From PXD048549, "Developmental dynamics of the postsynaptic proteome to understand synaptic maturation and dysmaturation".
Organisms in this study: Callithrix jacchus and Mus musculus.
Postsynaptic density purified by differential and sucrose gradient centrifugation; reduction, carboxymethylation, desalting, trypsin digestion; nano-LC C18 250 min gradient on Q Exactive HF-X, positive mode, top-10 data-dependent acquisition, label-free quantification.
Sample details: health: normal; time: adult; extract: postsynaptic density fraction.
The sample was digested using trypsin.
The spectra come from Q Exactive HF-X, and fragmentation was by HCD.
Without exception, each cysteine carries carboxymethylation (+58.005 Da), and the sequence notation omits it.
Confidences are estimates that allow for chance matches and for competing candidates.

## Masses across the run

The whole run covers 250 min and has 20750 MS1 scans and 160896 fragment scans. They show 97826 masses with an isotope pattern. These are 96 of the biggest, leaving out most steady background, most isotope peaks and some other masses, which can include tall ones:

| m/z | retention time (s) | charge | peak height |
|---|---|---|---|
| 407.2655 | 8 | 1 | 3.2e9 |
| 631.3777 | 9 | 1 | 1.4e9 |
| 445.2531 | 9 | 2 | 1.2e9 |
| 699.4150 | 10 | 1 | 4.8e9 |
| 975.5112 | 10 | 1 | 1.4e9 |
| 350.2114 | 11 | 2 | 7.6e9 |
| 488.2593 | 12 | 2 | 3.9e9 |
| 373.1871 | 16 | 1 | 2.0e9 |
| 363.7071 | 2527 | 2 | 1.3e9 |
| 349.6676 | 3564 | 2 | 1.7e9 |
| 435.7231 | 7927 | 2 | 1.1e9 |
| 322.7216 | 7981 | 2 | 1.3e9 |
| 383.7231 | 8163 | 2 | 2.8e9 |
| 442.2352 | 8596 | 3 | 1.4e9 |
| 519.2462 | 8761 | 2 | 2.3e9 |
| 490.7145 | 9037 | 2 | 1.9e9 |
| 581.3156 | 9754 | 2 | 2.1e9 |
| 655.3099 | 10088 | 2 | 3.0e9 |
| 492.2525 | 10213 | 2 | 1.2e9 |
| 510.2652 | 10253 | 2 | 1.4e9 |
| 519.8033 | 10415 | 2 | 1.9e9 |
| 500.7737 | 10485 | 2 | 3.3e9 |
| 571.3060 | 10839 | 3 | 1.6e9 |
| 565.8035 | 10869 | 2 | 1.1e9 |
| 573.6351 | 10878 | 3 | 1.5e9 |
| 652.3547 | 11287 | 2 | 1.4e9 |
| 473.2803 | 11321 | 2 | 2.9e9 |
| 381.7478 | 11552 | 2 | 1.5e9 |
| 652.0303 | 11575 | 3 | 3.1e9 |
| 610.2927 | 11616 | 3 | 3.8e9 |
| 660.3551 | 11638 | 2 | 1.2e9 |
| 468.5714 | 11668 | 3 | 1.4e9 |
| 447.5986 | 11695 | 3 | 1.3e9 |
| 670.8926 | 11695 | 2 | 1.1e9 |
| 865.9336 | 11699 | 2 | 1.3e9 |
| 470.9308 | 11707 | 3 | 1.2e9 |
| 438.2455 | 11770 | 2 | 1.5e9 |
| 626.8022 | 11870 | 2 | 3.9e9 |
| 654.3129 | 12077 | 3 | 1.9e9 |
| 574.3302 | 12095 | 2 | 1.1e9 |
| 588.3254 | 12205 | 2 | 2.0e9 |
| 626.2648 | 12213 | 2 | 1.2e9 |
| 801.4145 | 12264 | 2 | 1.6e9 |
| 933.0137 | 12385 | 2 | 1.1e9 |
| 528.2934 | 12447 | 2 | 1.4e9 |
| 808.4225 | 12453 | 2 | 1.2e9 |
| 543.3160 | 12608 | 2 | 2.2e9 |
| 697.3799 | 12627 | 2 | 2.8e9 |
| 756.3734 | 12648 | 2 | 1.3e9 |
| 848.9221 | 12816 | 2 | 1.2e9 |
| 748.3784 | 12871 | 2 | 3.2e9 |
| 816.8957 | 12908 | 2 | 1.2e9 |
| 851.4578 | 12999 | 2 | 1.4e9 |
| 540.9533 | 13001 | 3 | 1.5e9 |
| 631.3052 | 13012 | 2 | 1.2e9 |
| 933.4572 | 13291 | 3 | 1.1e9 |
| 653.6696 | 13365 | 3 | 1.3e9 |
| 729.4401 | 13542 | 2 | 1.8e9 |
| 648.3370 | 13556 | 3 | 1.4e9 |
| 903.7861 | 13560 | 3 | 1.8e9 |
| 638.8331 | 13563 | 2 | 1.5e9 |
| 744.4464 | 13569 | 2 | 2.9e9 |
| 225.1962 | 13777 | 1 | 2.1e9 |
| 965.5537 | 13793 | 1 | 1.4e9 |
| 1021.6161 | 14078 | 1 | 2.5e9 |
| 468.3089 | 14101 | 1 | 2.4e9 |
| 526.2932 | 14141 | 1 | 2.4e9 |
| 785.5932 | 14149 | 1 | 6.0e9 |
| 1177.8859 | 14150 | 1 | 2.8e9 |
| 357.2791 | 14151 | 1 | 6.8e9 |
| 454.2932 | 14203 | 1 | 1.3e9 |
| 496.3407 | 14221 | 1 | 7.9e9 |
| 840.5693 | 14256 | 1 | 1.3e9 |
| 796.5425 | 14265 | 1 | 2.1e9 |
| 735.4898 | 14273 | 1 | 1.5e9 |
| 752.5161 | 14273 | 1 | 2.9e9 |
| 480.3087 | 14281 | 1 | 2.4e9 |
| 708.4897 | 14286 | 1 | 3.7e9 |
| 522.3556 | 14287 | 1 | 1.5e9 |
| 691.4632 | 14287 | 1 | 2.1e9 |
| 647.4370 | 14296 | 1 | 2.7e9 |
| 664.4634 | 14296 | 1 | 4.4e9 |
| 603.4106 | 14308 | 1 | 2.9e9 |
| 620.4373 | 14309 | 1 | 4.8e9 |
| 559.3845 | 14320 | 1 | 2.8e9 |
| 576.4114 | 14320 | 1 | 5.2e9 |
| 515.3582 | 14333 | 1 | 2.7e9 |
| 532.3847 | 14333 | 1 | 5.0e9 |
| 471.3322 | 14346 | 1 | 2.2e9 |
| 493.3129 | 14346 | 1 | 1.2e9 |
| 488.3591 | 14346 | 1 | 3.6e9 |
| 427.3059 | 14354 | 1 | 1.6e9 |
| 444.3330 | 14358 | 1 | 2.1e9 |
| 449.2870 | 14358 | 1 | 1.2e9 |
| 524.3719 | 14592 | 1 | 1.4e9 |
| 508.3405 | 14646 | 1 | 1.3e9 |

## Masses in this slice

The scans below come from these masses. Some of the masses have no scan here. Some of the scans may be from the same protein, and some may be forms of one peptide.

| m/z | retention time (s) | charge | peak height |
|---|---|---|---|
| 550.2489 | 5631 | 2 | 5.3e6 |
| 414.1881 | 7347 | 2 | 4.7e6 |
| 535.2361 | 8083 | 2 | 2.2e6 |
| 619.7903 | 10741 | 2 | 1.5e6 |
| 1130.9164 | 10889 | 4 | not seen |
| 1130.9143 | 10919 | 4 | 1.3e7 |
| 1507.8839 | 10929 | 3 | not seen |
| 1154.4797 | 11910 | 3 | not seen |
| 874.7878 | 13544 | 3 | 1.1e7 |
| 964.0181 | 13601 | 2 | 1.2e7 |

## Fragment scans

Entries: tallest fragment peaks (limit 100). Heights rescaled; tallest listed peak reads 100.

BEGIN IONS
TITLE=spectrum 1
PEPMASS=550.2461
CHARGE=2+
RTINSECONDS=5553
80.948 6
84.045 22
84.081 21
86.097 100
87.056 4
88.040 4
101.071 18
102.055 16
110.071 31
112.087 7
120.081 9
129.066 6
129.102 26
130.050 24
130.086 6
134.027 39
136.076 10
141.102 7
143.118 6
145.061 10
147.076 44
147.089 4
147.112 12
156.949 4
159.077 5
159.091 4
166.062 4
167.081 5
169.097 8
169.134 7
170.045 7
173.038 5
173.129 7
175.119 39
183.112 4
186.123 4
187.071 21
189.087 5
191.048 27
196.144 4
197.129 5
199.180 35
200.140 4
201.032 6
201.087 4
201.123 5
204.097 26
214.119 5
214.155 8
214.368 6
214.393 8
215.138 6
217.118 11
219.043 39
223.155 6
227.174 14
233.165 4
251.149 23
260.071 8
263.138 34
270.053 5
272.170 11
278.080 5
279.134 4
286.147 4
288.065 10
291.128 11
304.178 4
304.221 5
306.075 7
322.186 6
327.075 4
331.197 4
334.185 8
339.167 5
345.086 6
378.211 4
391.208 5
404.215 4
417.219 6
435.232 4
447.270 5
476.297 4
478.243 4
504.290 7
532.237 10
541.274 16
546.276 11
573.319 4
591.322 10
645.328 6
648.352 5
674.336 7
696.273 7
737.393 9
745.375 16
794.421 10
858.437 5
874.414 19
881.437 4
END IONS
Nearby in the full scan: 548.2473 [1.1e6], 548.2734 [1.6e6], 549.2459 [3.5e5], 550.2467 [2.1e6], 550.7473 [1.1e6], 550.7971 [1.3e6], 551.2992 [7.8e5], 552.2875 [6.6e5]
Interpreted peaks: 147.076 [y1]; 204.097 [y2]; 291.128 [y3]; 404.215 [y4]; 541.274 [y5]; 737.393 [y7]; 794.421 [y8]; 881.437 [y9]; 219.043 [b2]; 306.075 [b3]; 696.273 [b7]; 129.066 [y1-H2O]; 130.050 [y1-NH3]; 187.071 [y2-NH3]; 201.032 [b2-H2O]; 288.065 [b3-H2O]; 345.086 [b4-H2O]; 134.027 [a1]; 191.048 [a2]; 278.080 [a3]; 334.185 [internal PVH]; 391.208 [internal GPVH]; 447.270 [internal PVHI]; 591.322 [internal PVHISG]; 84.045 [Imm-Q-NH3]; 86.097 [Imm-L/I]; 101.071 [Imm-Q]; 110.071 [Imm-H]
Best hit: CGSGPVHISGQ
Certainty: secure

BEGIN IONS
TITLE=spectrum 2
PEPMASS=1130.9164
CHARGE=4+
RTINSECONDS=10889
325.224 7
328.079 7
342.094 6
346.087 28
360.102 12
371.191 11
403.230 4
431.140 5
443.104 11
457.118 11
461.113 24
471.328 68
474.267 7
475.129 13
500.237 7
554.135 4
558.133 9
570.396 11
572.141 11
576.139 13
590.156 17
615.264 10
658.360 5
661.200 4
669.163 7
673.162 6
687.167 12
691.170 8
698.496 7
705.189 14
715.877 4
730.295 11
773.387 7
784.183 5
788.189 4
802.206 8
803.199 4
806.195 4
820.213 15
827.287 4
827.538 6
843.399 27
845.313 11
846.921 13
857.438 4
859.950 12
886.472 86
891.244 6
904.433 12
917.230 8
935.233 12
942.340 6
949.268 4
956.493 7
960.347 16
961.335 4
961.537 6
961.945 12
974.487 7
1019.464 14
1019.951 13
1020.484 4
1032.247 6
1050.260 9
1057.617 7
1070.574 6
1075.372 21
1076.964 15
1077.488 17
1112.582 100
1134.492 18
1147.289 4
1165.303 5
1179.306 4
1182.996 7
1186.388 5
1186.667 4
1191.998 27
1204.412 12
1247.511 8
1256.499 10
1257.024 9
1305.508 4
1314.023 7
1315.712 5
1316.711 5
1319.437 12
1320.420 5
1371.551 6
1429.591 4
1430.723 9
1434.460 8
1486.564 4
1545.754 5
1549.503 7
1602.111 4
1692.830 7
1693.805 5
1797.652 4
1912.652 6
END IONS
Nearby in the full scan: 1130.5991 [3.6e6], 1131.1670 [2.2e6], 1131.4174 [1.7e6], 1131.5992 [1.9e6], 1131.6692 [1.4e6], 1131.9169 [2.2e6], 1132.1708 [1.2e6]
Interpreted peaks: 471.328 [y4]; 570.396 [y5]; 698.496 [y6]; 827.538 [y7]; 1057.617 [y9]; 1186.667 [y10]; 1315.712 [y11]; 658.360 [y11++]; 1430.723 [y12]; 715.877 [y12++]; 1545.754 [y13]; 773.387 [y13++]; 1692.830 [y14]; 846.921 [y14++]; 904.433 [y15++]; 961.945 [y16++]; 1019.464 [y17++]; 1076.964 [y18++]; 1134.492 [y19++]; 1191.998 [y20++]; 1256.499 [y21++]; 1314.023 [y22++]; 1371.551 [y23++]; 1486.564 [y25++]; 371.191 [b4]; 500.237 [b5]; 615.264 [b6]; 730.295 [b7]; 845.313 [b8]; 960.347 [b9]; 1075.372 [b10]; 1204.412 [b11]; 1319.437 [b12]; 1434.460 [b13]; 1549.503 [b14]; 1182.996 [y20-H2O++]; 1247.511 [y21-H2O++]; 1305.508 [y22-NH3++]; 942.340 [b9-H2O]; 1186.388 [b11-H2O]; 325.224 [internal KVP]; 342.094 [internal DED-H2O]; 346.087 [internal DDD]; 360.102 [internal DED]; 431.140 [internal ADED]; 461.113 [internal DDDD]; 475.129 [internal DEDD]; 1316.711 [y11 isotope]
Best hit: LAADEDDDDDEDDDDDDDEDDDDDDFDDEETEEKVPVKK
Certainty: secure

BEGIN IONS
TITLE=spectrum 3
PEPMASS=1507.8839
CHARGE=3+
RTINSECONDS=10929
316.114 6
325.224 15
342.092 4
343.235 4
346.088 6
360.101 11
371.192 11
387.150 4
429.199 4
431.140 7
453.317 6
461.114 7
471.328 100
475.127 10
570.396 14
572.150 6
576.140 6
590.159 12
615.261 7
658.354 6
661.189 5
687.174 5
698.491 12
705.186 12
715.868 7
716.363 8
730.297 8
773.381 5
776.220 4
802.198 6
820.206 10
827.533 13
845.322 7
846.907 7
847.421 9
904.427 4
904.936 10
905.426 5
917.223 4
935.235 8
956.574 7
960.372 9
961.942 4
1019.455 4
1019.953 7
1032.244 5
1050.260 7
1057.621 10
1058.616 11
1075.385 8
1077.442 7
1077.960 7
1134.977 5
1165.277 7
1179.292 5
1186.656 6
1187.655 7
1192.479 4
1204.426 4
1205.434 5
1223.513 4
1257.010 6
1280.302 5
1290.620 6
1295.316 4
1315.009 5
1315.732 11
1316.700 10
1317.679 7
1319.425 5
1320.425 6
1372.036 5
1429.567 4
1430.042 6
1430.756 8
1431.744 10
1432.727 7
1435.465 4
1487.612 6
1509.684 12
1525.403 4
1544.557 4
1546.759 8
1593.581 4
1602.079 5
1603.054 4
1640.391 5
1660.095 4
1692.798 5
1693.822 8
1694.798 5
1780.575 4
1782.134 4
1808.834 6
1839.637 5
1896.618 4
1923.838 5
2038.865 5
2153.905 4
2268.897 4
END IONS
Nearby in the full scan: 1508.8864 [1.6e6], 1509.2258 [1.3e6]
Interpreted peaks: 471.328 [y4]; 570.396 [y5]; 698.491 [y6]; 827.533 [y7]; 956.574 [y8]; 1057.621 [y9]; 1186.656 [y10]; 1315.732 [y11]; 658.354 [y11++]; 1430.756 [y12]; 715.868 [y12++]; 773.381 [y13++]; 846.907 [y14++]; 904.427 [y15++]; 961.942 [y16++]; 1019.455 [y17++]; 371.192 [b4]; 615.261 [b6]; 730.297 [b7]; 845.322 [b8]; 1075.385 [b10]; 1204.426 [b11]; 1319.425 [b12]; 453.317 [y4-H2O]; 316.114 [internal ADE]; 325.224 [internal KVP]; 342.092 [internal DED-H2O]; 346.088 [internal DDD]; 360.101 [internal DED]; 387.150 [internal AADE]; 431.140 [internal ADED]; 461.114 [internal DDDD]; 475.127 [internal DEDD]; 904.936 [y15++ isotope]; 1019.953 [y17++ isotope]; 1058.616 [y9 isotope]; 1187.655 [y10 isotope]; 1205.434 [b11 isotope]; 1320.425 [b12 isotope]
Best hit: LAADEDDDDDEDDDDDDDEDDDDDDFDDEETEEKVPVKK at M+1
Certainty: secure

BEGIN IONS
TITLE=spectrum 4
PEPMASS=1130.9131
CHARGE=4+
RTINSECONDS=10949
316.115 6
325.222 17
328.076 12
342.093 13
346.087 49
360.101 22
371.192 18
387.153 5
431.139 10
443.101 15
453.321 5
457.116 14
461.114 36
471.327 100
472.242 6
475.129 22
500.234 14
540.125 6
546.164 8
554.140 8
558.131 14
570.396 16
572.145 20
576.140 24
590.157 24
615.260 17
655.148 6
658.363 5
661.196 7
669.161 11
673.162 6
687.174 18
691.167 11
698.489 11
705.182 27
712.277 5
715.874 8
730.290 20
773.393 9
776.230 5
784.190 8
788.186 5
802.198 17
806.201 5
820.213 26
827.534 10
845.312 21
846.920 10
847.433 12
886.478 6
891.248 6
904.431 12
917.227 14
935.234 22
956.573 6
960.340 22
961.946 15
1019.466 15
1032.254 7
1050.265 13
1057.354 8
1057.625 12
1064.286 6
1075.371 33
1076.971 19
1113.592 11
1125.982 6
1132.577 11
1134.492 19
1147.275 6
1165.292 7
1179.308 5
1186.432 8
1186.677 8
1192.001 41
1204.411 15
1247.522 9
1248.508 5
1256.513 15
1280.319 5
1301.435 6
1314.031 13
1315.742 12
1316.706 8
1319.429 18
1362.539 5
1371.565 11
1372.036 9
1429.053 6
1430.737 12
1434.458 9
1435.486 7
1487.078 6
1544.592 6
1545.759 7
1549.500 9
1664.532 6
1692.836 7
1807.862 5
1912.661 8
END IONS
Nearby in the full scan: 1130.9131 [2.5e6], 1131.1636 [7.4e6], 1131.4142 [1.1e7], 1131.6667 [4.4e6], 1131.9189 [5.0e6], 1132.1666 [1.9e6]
Same precursor as scan 2. Shared peaks include that scan's y16++, y17++, y18++, y19++, y20++, y21++, y22++ and y23++.
Interpreted peaks: 471.327 [y4]; 570.396 [y5]; 698.489 [y6]; 827.534 [y7]; 956.573 [y8]; 1057.625 [y9]; 1186.677 [y10]; 658.363 [y11++]; 1430.737 [y12]; 715.874 [y12++]; 1545.759 [y13]; 773.393 [y13++]; 1692.836 [y14]; 846.920 [y14++]; 1807.862 [y15]; 904.431 [y15++]; 961.946 [y16++]; 1019.466 [y17++]; 1076.971 [y18++]; 1134.492 [y19++]; 1192.001 [y20++]; 1256.513 [y21++]; 1314.031 [y22++]; 1371.565 [y23++]; 1429.053 [y24++]; 371.192 [b4]; 500.234 [b5]; 615.260 [b6]; 730.290 [b7]; 845.312 [b8]; 960.340 [b9]; 1075.371 [b10]; 1204.411 [b11]; 1319.429 [b12]; 1434.458 [b13]; 1549.500 [b14]; 1664.532 [b15]; 453.321 [y4-H2O]; 1125.982 [y19-NH3++]; 1247.522 [y21-H2O++]; 1362.539 [y23-H2O++]; 712.277 [b7-H2O]; 1057.354 [b10-H2O]; 1301.435 [b12-H2O]; 472.242 [a5]; 316.115 [internal ADE]; 325.222 [internal KVP]; 342.093 [internal DED-H2O]; 346.087 [internal DDD]; 360.101 [internal DED]; 387.153 [internal AADE]; 431.139 [internal ADED]; 461.114 [internal DDDD]; 475.129 [internal DEDD]
Best hit: LAADEDDDDDEDDDDDDDEDDDDDDFDDEETEEKVPVKK
Certainty: secure

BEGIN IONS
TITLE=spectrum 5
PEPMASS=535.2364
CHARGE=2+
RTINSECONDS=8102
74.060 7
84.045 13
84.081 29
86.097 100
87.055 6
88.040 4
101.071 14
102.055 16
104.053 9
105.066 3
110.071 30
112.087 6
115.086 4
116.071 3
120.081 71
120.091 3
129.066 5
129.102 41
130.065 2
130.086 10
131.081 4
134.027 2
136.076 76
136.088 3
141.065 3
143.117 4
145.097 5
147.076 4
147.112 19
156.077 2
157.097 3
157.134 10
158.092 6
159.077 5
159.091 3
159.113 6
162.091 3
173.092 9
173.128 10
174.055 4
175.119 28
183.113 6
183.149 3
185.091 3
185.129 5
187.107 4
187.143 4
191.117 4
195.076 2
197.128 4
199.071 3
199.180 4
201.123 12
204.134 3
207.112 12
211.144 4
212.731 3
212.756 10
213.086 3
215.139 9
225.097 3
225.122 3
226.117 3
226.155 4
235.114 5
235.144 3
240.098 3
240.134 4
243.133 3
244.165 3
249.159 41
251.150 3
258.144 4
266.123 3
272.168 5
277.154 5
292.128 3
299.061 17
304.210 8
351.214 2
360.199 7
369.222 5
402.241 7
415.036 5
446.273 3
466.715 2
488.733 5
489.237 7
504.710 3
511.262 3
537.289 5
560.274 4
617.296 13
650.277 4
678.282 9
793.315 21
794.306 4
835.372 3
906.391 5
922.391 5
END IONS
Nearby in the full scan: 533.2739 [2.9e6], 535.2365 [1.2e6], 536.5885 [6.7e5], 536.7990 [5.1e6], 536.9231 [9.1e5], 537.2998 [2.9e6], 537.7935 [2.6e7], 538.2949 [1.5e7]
Interpreted peaks: 175.119 [y1]; 402.241 [y3]; 678.282 [y5]; 793.315 [y6]; 906.391 [y7]; 277.154 [b2]; 158.092 [y1-NH3]; 249.159 [a2]; 86.097 [Imm-L/I]; 87.055 [Imm-N]; 88.040 [Imm-D]; 112.087 [Imm-R-NH3]; 136.076 [Imm-Y]
Best hit: YIDCDLNR
Certainty: probable

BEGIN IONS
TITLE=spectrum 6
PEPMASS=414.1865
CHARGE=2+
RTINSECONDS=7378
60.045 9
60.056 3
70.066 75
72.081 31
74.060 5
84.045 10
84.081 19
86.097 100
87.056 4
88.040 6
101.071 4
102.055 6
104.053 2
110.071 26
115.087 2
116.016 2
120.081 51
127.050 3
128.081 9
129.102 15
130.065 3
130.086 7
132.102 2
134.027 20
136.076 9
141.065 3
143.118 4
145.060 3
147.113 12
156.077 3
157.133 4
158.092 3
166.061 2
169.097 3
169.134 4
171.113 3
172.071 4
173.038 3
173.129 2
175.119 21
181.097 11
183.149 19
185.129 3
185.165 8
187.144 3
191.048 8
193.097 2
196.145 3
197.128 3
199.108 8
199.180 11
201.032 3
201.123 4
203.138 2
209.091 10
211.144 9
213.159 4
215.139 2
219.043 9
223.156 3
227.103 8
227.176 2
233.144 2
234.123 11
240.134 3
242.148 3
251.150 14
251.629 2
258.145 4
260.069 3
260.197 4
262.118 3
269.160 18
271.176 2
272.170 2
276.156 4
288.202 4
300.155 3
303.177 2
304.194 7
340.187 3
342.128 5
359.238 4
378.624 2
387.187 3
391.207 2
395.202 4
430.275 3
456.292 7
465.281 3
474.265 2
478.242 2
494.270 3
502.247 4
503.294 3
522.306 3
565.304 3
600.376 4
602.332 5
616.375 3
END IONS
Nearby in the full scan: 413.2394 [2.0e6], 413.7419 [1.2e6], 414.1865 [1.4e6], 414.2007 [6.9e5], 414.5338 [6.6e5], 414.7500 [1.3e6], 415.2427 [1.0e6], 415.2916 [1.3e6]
Interpreted peaks: 132.102 [y1]; 269.160 [y2]; 465.281 [y4]; 233.144 [y4++]; 522.306 [y5]; 219.043 [b2]; 251.150 [y2-H2O]; 201.032 [b2-H2O]; 134.027 [a1]; 191.048 [a2]; 391.207 [internal GPVH]; 60.045 [Imm-S]; 70.066 [Imm-P]; 72.081 [Imm-V]; 86.097 [Imm-L/I]; 110.071 [Imm-H]
Best hit: CGSGPVHI
Certainty: outside chance

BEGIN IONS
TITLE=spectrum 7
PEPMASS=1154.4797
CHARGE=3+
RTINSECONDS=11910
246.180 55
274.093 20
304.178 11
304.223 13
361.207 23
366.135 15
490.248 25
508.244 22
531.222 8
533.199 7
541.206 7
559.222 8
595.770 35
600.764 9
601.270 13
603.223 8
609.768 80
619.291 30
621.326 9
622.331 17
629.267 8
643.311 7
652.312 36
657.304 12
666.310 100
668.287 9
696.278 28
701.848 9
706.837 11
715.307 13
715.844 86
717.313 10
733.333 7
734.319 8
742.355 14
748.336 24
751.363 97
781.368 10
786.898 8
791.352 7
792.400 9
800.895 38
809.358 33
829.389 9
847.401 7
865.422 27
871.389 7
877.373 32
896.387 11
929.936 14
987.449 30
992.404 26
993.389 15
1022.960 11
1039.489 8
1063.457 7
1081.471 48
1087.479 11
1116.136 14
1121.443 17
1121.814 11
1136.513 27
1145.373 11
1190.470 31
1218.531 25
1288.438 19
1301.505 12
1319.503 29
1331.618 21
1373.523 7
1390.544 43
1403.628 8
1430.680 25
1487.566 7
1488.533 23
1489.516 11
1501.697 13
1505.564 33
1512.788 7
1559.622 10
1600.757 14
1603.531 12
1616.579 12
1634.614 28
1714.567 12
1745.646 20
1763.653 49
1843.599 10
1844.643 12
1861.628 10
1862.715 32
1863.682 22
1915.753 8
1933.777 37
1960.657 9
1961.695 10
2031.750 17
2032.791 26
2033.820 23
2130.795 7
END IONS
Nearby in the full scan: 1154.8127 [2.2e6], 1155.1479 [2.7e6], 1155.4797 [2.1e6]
Interpreted peaks: 246.180 [y2]; 361.207 [y3]; 490.248 [y4]; 619.291 [y5]; 748.336 [y6]; 877.373 [y7]; 992.404 [y8]; 1121.443 [y9]; 1288.438 [y10]; 1488.533 [y12]; 1603.531 [y13]; 1861.628 [y15]; 2031.750 [y17]; 2130.795 [y18]; 559.222 [b6]; 696.278 [b7]; 809.358 [b8]; 896.387 [b9]; 1081.471 [b11]; 1218.531 [b12]; 609.768 [b12++]; 1331.618 [b13]; 666.310 [b13++]; 1430.680 [b14]; 715.844 [b14++]; 1501.697 [b15]; 751.363 [b15++]; 800.895 [b16++]; 865.422 [b17++]; 929.936 [b18++]; 987.449 [b19++]; 1022.960 [b20++]; 1087.479 [b21++]; 1190.470 [y10-H3PO4]; 1319.503 [y11-H3PO4]; 1390.544 [y12-H3PO4]; 1505.564 [y13-H3PO4]; 1634.614 [y14-H3PO4]; 1714.567 [y14-H2O]; 1763.653 [y15-H3PO4]; 1843.599 [y15-H2O]; 1862.715 [y16-H3PO4]; 1933.777 [y17-H3PO4]; 541.206 [b6-H2O]; 791.352 [b8-H2O]; 1063.457 [b11-H2O]; 600.764 [b12-H2O++]; 657.304 [b13-H2O++]; 706.837 [b14-H2O++]; 742.355 [b15-H2O++]; 1559.622 [b29-H3PO4++]; 531.222 [a6]; 781.368 [a8]; 1121.814 [prec-H3PO4+++]; 601.270 [b12-H2O++ isotope]
Best hit: CGSGPVHISGQHLVAVEEDAES[Phospho]EDEEEEDVK
Certainty: secure

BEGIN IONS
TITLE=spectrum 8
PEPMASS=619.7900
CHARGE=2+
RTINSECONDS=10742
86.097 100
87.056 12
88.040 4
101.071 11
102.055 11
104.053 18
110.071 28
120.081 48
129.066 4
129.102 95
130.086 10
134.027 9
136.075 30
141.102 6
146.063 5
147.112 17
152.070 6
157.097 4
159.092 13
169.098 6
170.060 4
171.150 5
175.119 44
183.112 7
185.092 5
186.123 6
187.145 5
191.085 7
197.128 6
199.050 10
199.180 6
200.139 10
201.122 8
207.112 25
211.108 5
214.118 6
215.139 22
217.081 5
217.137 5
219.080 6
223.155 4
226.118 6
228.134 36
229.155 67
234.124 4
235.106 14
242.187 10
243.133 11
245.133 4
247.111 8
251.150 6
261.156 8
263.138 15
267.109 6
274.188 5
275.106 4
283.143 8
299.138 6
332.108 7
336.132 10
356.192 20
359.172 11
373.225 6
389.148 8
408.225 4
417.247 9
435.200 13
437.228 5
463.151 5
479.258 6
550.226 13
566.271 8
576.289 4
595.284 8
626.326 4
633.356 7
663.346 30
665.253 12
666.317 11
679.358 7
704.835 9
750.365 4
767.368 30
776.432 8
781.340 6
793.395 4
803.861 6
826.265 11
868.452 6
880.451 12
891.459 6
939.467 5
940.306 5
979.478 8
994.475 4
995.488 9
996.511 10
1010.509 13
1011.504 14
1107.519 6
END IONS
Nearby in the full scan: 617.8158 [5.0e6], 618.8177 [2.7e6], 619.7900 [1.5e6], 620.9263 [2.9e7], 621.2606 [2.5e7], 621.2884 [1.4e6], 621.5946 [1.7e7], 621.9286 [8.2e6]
Interpreted peaks: 175.119 [y1]; 274.188 [y2]; 663.346 [y5]; 776.432 [y6]; 891.459 [y7]; 1107.519 [y9]; 219.080 [b2]; 463.151 [b4]; 437.228 [y7-H2O++]; 191.085 [a2]; 332.108 [internal SED]; 86.097 [Imm-L/I]; 88.040 [Imm-D]; 102.055 [Imm-E]; 104.053 [Imm-M]; 136.075 [Imm-Y]
Best hit: MSEDLPYEVR
Certainty: secure
Likely interfering peptide: INMLTAGYAER (2+), giving 228.134 [b2]; 359.172 [b3]; 595.284 [y5]; 666.317 [y6]; 767.368 [y7]; 880.451 [y8]

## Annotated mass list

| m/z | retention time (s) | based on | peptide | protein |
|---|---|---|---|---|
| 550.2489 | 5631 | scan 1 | CGSGPVHISGQ | NPM1 |
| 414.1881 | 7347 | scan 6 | CGSGPVHI (only a guess) | NPM1, if the peptide is right |
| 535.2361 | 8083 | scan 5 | YIDCDLNR | Aspa |
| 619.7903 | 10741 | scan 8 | MSEDLPYEVR | Aspa |
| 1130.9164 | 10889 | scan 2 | LAADEDDDDDEDDDDDDDEDDDDDDFDDEETEEKVPVKK | NPM1 |
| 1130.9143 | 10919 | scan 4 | LAADEDDDDDEDDDDDDDEDDDDDDFDDEETEEKVPVKK | NPM1 |
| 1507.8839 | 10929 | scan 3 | LAADEDDDDDEDDDDDDDEDDDDDDFDDEETEEKVPVKK at M+1 | NPM1 |
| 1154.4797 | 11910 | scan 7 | CGSGPVHISGQHLVAVEEDAES[Phospho]EDEEEEDVK | NPM1 |
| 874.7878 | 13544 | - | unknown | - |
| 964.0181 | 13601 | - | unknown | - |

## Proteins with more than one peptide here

- Scans 1, 2, 3, 4 and 7: 3 peptides of Nucleophosmin (NPM1, F7FL37). These scans cover residues 104-134 and 158-196 of its 296 residues. Scan 6 may belong here too.
- Scans 5 and 8: 2 peptides of Aspartoacylase (Aspa, Q8R3P0, Mus musculus). These scans cover residues 63-70 and 81-90 of its 312 residues.